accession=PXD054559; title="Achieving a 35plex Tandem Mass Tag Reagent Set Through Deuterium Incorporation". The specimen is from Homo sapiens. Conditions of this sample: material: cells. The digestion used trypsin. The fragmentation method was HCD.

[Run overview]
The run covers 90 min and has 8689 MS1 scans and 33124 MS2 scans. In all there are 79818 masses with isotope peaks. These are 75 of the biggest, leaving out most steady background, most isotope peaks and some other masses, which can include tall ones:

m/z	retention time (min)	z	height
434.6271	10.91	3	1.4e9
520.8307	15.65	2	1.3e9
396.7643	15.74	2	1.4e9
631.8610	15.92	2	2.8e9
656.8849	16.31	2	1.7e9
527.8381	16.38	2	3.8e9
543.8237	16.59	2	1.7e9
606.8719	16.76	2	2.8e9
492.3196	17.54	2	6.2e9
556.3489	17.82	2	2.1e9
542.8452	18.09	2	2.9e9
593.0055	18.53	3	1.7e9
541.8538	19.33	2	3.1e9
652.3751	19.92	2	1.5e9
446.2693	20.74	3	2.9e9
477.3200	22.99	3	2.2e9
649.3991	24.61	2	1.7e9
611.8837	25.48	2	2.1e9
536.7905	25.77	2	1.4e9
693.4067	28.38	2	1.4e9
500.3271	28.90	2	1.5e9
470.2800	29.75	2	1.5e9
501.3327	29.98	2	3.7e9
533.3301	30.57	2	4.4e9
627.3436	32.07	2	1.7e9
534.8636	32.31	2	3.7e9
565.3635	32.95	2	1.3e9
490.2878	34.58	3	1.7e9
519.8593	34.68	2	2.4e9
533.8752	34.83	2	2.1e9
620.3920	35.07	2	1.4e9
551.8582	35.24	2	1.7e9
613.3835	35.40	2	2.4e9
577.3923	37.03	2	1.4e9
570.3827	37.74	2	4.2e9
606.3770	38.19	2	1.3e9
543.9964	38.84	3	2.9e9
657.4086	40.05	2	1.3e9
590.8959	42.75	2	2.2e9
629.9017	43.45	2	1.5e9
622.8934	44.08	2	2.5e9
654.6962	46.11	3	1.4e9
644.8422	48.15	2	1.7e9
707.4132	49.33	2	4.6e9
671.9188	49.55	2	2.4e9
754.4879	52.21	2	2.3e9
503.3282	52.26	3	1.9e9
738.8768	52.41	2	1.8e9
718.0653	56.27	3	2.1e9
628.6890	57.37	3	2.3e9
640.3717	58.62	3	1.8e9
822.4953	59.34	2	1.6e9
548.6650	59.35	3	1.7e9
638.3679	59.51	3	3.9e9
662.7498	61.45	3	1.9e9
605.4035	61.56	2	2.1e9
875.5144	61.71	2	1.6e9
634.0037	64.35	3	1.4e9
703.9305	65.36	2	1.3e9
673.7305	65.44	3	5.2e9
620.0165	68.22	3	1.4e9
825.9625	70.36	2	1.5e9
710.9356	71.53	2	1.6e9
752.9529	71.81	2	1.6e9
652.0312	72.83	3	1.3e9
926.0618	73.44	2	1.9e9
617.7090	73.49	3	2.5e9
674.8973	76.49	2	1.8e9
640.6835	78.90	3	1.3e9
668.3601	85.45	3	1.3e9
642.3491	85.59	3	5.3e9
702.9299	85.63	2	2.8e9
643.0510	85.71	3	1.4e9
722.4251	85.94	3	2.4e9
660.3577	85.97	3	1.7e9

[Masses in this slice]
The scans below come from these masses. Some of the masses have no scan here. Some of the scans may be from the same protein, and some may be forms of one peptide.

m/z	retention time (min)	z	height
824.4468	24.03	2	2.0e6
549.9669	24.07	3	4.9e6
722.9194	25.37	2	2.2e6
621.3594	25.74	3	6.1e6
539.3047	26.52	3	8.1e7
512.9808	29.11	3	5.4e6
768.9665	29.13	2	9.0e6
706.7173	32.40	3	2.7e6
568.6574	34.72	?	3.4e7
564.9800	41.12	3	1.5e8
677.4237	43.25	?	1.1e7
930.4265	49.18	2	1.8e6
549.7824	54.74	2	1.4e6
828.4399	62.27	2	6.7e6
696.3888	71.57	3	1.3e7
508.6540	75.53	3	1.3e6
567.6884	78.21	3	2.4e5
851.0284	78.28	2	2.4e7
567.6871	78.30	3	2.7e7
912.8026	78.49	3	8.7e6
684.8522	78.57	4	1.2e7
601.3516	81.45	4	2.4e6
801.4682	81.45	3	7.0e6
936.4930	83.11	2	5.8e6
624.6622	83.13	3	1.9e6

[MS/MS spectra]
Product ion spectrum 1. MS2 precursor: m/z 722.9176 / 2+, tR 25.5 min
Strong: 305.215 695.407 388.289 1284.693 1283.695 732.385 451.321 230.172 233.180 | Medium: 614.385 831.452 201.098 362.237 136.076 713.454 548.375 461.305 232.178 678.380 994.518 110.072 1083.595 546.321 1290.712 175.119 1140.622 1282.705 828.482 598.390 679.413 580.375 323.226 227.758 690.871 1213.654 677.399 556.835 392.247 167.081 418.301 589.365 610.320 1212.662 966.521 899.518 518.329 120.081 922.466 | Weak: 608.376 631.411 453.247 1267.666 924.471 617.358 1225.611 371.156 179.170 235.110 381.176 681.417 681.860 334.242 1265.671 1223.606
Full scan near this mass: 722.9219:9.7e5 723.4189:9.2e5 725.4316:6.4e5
Rank 1: [TMTpro]-GPSADVYK[TMTpro]
Estimated probability: 99%
From: Protein mono-ADP-ribosyltransferase PARP14 (PARP14, Q460N5)
Identified fragments:
305.215	intact tag
732.385	b5
451.321	y1
614.385	y2
831.452	b6
362.237	b1
136.076	imm Y
713.454	y3
994.518	b7
1083.595	y7
546.321	b3
828.482	y4
589.365	a4
966.521	a7
899.518	y5
518.329	a3
617.358	b4
371.156	int(PSAD)
334.242	a1

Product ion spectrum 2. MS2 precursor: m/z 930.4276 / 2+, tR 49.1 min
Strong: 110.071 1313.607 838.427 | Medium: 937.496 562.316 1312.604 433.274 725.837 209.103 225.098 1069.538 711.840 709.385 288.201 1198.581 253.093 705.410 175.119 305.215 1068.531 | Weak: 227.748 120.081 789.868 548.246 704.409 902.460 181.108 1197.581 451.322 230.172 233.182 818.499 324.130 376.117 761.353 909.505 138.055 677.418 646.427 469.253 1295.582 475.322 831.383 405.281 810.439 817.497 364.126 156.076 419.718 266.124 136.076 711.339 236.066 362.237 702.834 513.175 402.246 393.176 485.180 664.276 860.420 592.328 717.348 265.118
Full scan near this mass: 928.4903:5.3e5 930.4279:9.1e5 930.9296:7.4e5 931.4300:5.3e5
Rank 1: [TMTpro]-QEFEVMEDHAGTY
Estimated probability: 99%
From: Microtubule-associated protein tau (MAPT, P10636)
Identified fragments:
110.071	imm H
838.427	b4
937.496	b5
562.316	b2
1312.604	b8
433.274	b1
209.103	int(HA)
225.098	int(DH-28)
709.385	b3
253.093	int(DH)
305.215	intact tag
1068.531	b6
120.081	imm F
548.246	y5
181.108	int(HA-28)
1197.581	b7
324.130	int(DHA)
376.117	int(MED)
909.505	a5
1295.582	b8-17
831.383	b12-17^2
405.281	a1
266.124	int(HAG)
136.076	imm Y
513.175	int(MEDH)
393.176	y4-18
265.118	y2-18

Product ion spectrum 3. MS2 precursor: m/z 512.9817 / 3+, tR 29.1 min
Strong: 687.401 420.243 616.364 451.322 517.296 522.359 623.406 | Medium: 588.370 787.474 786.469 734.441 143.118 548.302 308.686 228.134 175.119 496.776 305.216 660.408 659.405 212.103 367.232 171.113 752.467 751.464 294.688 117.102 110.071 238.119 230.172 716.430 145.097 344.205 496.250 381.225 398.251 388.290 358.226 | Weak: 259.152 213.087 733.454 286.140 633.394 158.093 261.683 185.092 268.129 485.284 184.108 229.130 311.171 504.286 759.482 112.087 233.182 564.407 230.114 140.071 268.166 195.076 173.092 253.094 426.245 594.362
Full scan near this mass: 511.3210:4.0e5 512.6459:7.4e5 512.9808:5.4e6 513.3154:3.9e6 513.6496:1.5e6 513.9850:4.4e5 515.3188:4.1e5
Rank 1: [TMTpro]-DPVAVQTAK[TMTpro]
Estimated probability: 99%
From: Serine/threonine-protein kinase VRK2 (VRK2, Q86Y07)
Identified fragments:
687.401	b4
420.243	b1
616.364	b3
451.322	y1
517.296	b2
522.359	y2
623.406	y3
588.370	a3
786.469	b5
734.441	y4-17
143.118	int(VA-28)
228.134	int(VQ)
305.216	intact tag
659.405	a4
212.103	int(QT-18)
367.232	y4-18^2
171.113	int(VA)
751.464	y4
145.097	int(TA-28)
733.454	y4-18
261.683	y2^2
230.114	int(QT)
268.166	int(PVA)
173.092	int(TA)

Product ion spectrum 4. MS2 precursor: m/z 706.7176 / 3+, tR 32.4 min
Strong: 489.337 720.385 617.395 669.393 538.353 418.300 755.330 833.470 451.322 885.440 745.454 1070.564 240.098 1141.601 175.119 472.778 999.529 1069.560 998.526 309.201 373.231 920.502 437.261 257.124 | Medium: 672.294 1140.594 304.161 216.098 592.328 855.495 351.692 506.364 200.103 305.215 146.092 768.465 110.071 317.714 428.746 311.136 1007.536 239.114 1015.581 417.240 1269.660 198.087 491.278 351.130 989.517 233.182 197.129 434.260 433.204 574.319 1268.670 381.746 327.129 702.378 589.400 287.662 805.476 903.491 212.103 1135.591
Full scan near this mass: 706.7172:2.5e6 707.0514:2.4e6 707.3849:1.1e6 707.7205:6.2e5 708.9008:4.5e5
Rank 1: [TMTpro]-EGTQLSSQQSVMSK[TMTpro]
Estimated probability: 99%
From: Protein mono-ADP-ribosyltransferase PARP14 (PARP14, Q460N5)
Identified fragments:
720.385	b4
669.393	y3
538.353	y2
833.470	b5
451.322	y1
920.502	b6
592.328	b3
855.495	y5
305.215	intact tag
768.465	y4
1007.536	b7
491.278	b2
989.517	b7-18
434.260	b1
574.319	b3-18
702.378	b4-18
805.476	a5
1135.591	b8

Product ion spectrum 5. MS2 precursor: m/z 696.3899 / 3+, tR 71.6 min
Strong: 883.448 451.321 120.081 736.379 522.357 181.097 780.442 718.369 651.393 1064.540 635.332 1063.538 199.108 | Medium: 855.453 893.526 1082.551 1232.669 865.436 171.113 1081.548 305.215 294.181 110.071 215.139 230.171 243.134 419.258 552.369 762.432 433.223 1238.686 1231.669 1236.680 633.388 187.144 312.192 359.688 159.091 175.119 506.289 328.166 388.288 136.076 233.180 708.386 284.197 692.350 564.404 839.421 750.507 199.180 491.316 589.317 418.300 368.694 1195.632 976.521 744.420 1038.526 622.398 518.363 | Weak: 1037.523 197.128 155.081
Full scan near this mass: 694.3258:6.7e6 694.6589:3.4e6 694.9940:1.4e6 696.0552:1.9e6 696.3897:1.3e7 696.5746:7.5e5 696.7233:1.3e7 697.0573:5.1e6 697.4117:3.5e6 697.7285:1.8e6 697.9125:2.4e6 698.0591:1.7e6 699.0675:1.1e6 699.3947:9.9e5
Rank 1: [TMTpro]-NSETFPTILEEAK[TMTpro]
Estimated probability: 99%
From: Protein diaphanous homolog 1 (DIAPH1, O60610)
Identified fragments:
883.448	b5
451.321	y1
120.081	imm F
736.379	b4
522.357	y2
181.097	int(PT-18)
780.442	y4
718.369	b4-18
651.393	y3
1064.540	b7-18 isotope
635.332	b3
1063.538	b7-18
199.108	int(PT)
855.453	a5
893.526	y5
1082.551	b7 isotope
865.436	b5-18
171.113	int(PT-28)
1081.548	b7
305.215	intact tag
294.181	int(PTI-18)
215.139	int(TI)
243.134	int(LE)
419.258	b1
762.432	y4-18
633.388	y3-18
187.144	int(TI-28)
312.192	int(PTI)
506.289	b2
708.386	a4
197.128	int(TI-18)

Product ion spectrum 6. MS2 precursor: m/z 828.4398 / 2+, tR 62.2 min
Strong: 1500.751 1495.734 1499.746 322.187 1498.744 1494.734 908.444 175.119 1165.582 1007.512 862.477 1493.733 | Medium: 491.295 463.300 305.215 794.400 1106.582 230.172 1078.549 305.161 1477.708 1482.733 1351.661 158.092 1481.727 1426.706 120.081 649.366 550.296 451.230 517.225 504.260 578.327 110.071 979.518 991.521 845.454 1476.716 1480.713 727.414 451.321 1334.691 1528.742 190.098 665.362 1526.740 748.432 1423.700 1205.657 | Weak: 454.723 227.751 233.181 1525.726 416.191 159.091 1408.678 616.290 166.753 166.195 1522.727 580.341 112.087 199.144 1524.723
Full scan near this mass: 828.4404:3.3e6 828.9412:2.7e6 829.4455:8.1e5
Rank 1: [TMTpro]-WSSENVVVEFR
Estimated probability: 99%
From: GATOR2 complex protein WDR59 (WDR59, Q6PJI9)
Identified fragments:
322.187	y2
908.444	b5
175.119	y1
1165.582	y10
1007.512	b6
862.477	y7
491.295	b1
463.300	a1
305.215	intact tag
794.400	b4
1106.582	b7
1078.549	y9
305.161	y2-17
158.092	y1-17
120.081	imm F
649.366	y5
550.296	y4
451.230	y3
578.327	b2
979.518	a6
991.521	y8
845.454	y7-17
1334.691	b9
665.362	b3
748.432	y6
1205.657	b8
159.091	imm W
112.087	imm R-17
199.144	int(VV)

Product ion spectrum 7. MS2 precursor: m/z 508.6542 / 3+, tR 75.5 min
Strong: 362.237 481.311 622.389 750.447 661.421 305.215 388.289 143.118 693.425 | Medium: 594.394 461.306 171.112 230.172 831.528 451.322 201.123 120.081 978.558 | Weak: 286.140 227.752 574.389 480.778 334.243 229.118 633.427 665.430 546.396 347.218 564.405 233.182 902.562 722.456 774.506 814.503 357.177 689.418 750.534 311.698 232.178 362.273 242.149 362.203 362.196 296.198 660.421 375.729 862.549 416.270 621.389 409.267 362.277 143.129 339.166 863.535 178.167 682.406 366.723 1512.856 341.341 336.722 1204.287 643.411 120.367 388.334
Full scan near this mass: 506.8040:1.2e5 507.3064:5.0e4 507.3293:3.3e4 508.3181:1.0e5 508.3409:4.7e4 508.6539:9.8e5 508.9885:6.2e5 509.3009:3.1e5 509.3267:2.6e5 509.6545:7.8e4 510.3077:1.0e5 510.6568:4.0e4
Rank 1: [TMTpro]-GFIAGID[Dehydrated]LK[TMTpro]
Estimated probability: 90%
From: Probable ATP-dependent RNA helicase DDX23 (DDX23, Q9BUQ8)
Identified fragments:
362.237	b1
481.311	a2
622.389	b3
750.447	b5
661.421	y3
305.215	intact tag
143.118	int(GI-28)
693.425	b4
594.394	a3
171.112	int(GI)
831.528	y5
451.322	y1
120.081	imm F
334.243	a1
665.430	a4
546.396	y2-18
564.405	y2
902.562	y6
722.456	a5
774.506	y4
814.503	y5-17
242.149	int(IAG)
416.270	y5^2
339.166	int(AGID[Dehydrated])
863.535	b6
643.411	y3-18

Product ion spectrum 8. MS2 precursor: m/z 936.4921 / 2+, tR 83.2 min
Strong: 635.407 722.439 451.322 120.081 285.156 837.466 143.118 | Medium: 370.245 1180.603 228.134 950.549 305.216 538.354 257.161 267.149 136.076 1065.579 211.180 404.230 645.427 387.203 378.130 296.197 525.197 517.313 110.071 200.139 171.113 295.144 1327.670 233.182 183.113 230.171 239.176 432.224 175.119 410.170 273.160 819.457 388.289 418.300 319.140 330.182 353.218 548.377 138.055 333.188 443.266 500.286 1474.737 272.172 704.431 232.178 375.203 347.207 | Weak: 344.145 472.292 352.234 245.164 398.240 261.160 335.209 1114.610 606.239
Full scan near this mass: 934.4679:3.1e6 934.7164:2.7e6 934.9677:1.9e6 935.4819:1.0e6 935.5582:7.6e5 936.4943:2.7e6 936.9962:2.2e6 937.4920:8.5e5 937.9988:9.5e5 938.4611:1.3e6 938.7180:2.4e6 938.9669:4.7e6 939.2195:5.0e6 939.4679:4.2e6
Rank 1: GIGGIFFDDLDSPSK[TMTpro]
Estimated probability: 99%
From: Oxygen-dependent coproporphyrinogen-III oxidase, mitochondrial (CPOX, P36551)
Identified fragments:
635.407	y3
722.439	y4
451.322	y1
120.081	imm F
285.156	b4
837.466	y5
143.118	a2
370.245	a5
1180.603	y8
228.134	b3
950.549	y6
305.216	intact tag
538.354	y2
257.161	a4
267.149	b4-18
1065.579	y7
378.130	int(FDD)
525.197	int(FFDD)
200.139	a3
171.113	b2
295.144	int(FF)
1327.670	y9
410.170	int(FFD)
819.457	y5-18
1474.737	y10
704.431	y4-18
375.203	int(GGIF)
344.145	int(DDL)
398.240	b5
261.160	int(IF)

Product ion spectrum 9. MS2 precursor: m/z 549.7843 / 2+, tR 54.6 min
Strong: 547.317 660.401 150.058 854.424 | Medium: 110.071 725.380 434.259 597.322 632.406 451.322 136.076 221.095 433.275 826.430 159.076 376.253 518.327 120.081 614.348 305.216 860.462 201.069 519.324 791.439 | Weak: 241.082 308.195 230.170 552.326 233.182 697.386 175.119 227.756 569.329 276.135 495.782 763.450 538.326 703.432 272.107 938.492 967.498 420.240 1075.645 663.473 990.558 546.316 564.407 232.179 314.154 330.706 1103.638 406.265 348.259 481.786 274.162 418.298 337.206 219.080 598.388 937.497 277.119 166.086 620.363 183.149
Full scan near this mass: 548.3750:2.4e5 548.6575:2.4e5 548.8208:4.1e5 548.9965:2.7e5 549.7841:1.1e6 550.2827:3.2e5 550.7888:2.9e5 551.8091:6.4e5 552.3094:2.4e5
Rank 1: [TMTpro]-AGNLMSAM
Estimated probability: 99%
From: Pentatricopeptide repeat-containing protein 1, mitochondrial (PTCD1, O75127)
Identified fragments:
547.317	b3
660.401	b4
150.058	y1
632.406	a4
221.095	y2
433.275	b2
159.076	int(SA)
376.253	b1
305.216	intact tag
860.462	b6-18
201.069	int(MS-18)
519.324	a3
791.439	b5
763.450	a5
348.259	a1
219.080	int(MS)

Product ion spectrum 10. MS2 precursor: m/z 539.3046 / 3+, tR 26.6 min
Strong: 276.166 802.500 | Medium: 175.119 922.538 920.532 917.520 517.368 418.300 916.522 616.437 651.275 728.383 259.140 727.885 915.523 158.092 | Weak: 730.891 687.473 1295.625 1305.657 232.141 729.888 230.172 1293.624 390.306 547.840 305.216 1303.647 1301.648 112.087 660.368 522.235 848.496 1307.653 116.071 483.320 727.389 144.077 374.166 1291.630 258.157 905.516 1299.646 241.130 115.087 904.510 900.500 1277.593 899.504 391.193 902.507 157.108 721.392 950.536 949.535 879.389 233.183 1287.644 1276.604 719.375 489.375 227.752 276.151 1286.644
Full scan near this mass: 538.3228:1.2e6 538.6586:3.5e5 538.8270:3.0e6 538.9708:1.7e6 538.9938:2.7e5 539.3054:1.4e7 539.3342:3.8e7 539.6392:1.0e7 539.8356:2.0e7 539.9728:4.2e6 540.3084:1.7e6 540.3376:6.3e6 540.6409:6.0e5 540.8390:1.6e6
Rank 1: [TMTpro]-K[TMTpro]LDEMTDR
Estimated probability: 55%
Could also be: [TMTpro]-K[TMTpro]LDEMDTR (confidence 35%)
From: Probable ATP-dependent RNA helicase DDX23 (DDX23, Q9BUQ8), if the peptide is right
Identified fragments (first sequence):
175.119	y1
651.275	y5
158.092	y1-17
547.840	b4^2
305.216	intact tag
112.087	imm R-17
522.235	y4
483.320	b3^2
374.166	y3-17
391.193	y3
157.108	y1-18
721.392	b7^2
879.389	y7

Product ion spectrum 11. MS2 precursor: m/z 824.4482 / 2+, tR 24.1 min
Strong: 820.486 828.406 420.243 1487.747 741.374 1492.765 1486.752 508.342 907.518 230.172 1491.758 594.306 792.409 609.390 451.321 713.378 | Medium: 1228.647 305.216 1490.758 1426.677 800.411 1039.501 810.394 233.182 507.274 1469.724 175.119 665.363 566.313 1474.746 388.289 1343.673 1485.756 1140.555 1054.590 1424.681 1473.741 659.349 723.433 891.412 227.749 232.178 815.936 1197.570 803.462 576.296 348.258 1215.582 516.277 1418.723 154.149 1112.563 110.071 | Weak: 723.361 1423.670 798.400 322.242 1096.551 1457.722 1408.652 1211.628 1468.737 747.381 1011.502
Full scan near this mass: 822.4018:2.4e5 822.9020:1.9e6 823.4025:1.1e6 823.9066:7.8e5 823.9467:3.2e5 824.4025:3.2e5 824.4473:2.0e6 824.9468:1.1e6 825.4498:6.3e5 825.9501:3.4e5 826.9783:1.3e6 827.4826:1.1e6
Rank 1: [TMTpro]-DSSFSPNTGK[TMTpro]
Estimated probability: 99%
From: Non-selective voltage-gated ion channel VDAC1 (VDAC1, P21796)
Identified fragments:
820.486	y5
828.406	b5
420.243	b1
741.374	b4
508.342	y2
907.518	y6
594.306	b3
609.390	y3
451.321	y1
713.378	a4
1228.647	y9
305.216	intact tag
800.411	a5
1039.501	b7
810.394	b5-18
507.274	b2
566.313	a3
1140.555	b8
1054.590	y7
723.433	y4
815.936	precursor-17^2
1197.570	b9
803.462	y5-17
576.296	b3-18
1112.563	a8
723.361	b4-18
1211.628	y9-17
1011.502	a7

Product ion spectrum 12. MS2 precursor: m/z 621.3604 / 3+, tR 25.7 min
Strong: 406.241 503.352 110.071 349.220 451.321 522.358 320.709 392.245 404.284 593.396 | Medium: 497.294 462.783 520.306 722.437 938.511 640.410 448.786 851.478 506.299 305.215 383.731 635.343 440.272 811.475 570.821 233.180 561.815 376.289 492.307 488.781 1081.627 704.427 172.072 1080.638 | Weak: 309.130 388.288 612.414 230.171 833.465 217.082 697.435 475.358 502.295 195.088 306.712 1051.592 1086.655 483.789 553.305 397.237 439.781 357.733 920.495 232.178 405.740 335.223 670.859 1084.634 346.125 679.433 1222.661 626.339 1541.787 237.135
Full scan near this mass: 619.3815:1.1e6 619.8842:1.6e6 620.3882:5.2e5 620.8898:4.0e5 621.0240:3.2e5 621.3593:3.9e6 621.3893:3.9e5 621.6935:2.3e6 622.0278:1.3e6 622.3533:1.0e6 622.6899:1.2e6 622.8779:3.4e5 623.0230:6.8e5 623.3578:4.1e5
Rank 1: [TMTpro]-VVHGNLSEEAAK[TMTpro]
Estimated probability: 99%
From: Oxygen-dependent coproporphyrinogen-III oxidase, mitochondrial (CPOX, P36551)
Identified fragments:
406.241	b5^2
503.352	b2
110.071	imm H
349.220	b4^2
451.321	y1
522.358	y2
320.709	b3^2
404.284	b1
593.396	y3
497.294	b7-18^2
462.783	b6^2
722.437	y4
938.511	y6
640.410	b3
851.478	y5
506.299	b7^2
305.215	intact tag
635.343	b9^2
811.475	b5
570.821	b8^2
561.815	b8-18^2
376.289	a1
704.427	y4-18
172.072	int(GN)
309.130	int(HGN)
612.414	a3
833.465	y5-18
217.082	int(SE)
697.435	b4
475.358	a2
195.088	int(HG)
1051.592	y7
397.237	b5-18^2
920.495	y6-18
670.859	b10^2
346.125	int(SEE)
1222.661	y9
626.339	b9-18^2
237.135	int(VH)

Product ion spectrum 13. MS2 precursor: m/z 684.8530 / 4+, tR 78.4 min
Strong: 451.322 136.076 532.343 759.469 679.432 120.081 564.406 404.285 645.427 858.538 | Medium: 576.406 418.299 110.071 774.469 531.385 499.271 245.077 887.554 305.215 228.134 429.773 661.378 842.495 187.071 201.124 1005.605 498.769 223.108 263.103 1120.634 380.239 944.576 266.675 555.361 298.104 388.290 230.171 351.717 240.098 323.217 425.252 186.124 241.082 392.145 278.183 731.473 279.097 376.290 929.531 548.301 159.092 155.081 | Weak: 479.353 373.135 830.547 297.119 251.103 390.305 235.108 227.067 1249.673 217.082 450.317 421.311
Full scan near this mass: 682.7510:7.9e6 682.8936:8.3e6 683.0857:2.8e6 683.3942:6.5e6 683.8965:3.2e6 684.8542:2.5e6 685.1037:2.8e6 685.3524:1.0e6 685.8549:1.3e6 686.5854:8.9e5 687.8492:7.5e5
Rank 1: [TMTpro]-VQLNVFDEQGEEDSYDLK[TMTpro]
Estimated probability: 99%
From: Protein diaphanous homolog 1 (DIAPH1, O60610)
Identified fragments:
451.322	y1
136.076	imm Y
532.343	b2
759.469	b4
679.432	y3
120.081	imm F
564.406	y2
404.285	b1
645.427	b3
858.538	b5
245.077	int(DE)
305.215	intact tag
228.134	int(LN)
842.495	y4
187.071	int(GE)
1005.605	b6
223.108	int(SY-28)
263.103	int(FD)
1120.634	b7
392.145	int(FDE)
731.473	a4
279.097	int(YD)
376.290	a1
929.531	y5
373.135	int(DEQ)
830.547	a5
251.103	int(SY)
235.108	int(FD-28)
227.067	int(DE-18)
1249.673	b8
217.082	int(DE-28)

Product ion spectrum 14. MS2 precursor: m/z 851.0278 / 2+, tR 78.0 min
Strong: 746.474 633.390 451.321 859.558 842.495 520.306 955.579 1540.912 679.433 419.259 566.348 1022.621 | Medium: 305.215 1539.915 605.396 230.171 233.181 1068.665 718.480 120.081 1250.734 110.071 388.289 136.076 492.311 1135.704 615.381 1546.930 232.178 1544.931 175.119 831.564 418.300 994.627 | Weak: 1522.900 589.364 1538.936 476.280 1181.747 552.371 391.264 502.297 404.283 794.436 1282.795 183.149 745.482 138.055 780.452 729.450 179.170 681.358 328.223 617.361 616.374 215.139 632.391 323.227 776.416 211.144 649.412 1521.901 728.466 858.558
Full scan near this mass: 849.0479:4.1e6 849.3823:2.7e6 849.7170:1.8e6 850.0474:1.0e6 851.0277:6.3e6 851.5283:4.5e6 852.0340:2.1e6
Rank 1: [TMTpro]-NTLIIYLDK[TMTpro]
Estimated probability: 99%
From: Complement C3 (C3, Q2UVX4, Bos taurus), a common contaminant
Identified fragments:
746.474	b4
633.390	b3
451.321	y1
859.558	b5
842.495	y4
520.306	b2
955.579	y5
679.433	y3
419.259	b1
566.348	y2
1022.621	b6
305.215	intact tag
605.396	a3
1068.665	y6
718.480	a4
1250.734	b8
136.076	imm Y
492.311	a2
1135.704	b7
615.381	b3-18
831.564	a5
994.627	a6
1181.747	y7
391.264	a1
502.297	b2-18
1282.795	y8
729.450	b4-17
328.223	int(TLI)
215.139	int(TL)
728.466	b4-18

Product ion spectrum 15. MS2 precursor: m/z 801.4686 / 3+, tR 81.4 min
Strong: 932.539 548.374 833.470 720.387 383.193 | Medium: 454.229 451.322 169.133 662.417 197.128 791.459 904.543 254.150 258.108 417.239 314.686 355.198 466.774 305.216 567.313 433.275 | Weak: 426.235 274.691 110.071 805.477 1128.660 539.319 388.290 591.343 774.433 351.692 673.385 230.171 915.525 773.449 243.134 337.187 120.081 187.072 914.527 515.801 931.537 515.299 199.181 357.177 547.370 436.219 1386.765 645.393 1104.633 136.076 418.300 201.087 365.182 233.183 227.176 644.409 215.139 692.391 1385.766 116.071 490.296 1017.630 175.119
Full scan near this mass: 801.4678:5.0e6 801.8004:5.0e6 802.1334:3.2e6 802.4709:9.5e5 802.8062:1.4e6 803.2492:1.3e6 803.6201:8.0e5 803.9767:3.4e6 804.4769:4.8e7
Rank 1: [TMTpro]-QGTEIVPVGEALLENPK[TMTpro]
Estimated probability: 99%
From: Serine/threonine-protein kinase 35 (STK35, Q8TDR2) (or a close relative)
Identified fragments:
932.539	b6
548.374	y2
833.470	b5
720.387	b4
383.193	int(PVGE)
454.229	int(LENP)
451.322	y1
169.133	int(VP-28)
662.417	y3
197.128	int(VP)
791.459	y4
904.543	y5
254.150	int(PVG)
258.108	int(GEA)
305.216	intact tag
567.313	int(PVGEAL)
433.275	b1
274.691	y2^2
805.477	a5
1128.660	b8
591.343	b3
774.433	y4-17
773.449	y4-18
243.134	int(EI)
187.072	int(GE)
914.527	b6-18
199.181	int(LL-28)
357.177	int(LEN)
1386.765	b11 isotope
645.393	y3-17
201.087	int(EA)
227.176	int(LL)
644.409	y3-18
215.139	int(EI-28)
692.391	a4
1385.766	b11
490.296	b2
1017.630	y6

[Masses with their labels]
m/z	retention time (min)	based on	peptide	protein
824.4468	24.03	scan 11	[TMTpro]-DSSFSPNTGK[TMTpro]	VDAC1
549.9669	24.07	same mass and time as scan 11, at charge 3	[TMTpro]-DSSFSPNTGK[TMTpro]	VDAC1
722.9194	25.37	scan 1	[TMTpro]-GPSADVYK[TMTpro]	PARP14
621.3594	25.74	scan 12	[TMTpro]-VVHGNLSEEAAK[TMTpro]	CPOX
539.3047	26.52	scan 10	[TMTpro]-K[TMTpro]LDEMTDR (uncertain)	DDX23, if the peptide is right
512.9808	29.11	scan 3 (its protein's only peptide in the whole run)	[TMTpro]-DPVAVQTAK[TMTpro]	VRK2 (rests on one peptide)
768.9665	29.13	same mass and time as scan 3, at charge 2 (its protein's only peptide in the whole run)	[TMTpro]-DPVAVQTAK[TMTpro]	VRK2 (rests on one peptide)
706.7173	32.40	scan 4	[TMTpro]-EGTQLSSQQSVMSK[TMTpro]	PARP14
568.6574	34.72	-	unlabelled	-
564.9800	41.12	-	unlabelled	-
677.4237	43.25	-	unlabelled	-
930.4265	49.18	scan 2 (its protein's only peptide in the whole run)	[TMTpro]-QEFEVMEDHAGTY	MAPT (rests on one peptide)
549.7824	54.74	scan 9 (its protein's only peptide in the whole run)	[TMTpro]-AGNLMSAM	PTCD1 (rests on one peptide)
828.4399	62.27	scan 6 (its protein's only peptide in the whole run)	[TMTpro]-WSSENVVVEFR	WDR59 (rests on one peptide)
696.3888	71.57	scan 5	[TMTpro]-NSETFPTILEEAK[TMTpro]	DIAPH1
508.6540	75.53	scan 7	[TMTpro]-GFIAGID[Dehydrated]LK[TMTpro]	DDX23
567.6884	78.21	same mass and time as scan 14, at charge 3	[TMTpro]-NTLIIYLDK[TMTpro]	C3 of Bos taurus, a contaminant
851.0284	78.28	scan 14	[TMTpro]-NTLIIYLDK[TMTpro]	C3 of Bos taurus, a contaminant
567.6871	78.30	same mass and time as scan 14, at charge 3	[TMTpro]-NTLIIYLDK[TMTpro]	C3 of Bos taurus, a contaminant
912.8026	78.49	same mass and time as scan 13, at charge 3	[TMTpro]-VQLNVFDEQGEEDSYDLK[TMTpro]	DIAPH1
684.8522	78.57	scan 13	[TMTpro]-VQLNVFDEQGEEDSYDLK[TMTpro]	DIAPH1
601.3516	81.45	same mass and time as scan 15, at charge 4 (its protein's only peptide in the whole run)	[TMTpro]-QGTEIVPVGEALLENPK[TMTpro]	STK35 (or a close relative) (rests on one peptide)
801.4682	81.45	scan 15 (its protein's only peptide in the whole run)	[TMTpro]-QGTEIVPVGEALLENPK[TMTpro]	STK35 (or a close relative) (rests on one peptide)
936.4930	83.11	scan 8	GIGGIFFDDLDSPSK[TMTpro]	CPOX
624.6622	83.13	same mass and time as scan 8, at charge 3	GIGGIFFDDLDSPSK[TMTpro]	CPOX

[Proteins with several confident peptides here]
- Scans 1 and 4: 2 peptides of Protein mono-ADP-ribosyltransferase PARP14 (PARP14, Q460N5). These scans cover residues 512-519 and 1387-1400 of its 1801 residues.
- Scans 5 and 13: 2 peptides of Protein diaphanous homolog 1 (DIAPH1, O60610). These scans cover residues 360-377 and 1253-1265 of its 1272 residues.
- Scans 8 and 12: 2 peptides of Oxygen-dependent coproporphyrinogen-III oxidase, mitochondrial (CPOX, P36551). These scans cover residues 209-220 and 333-347 of its 454 residues.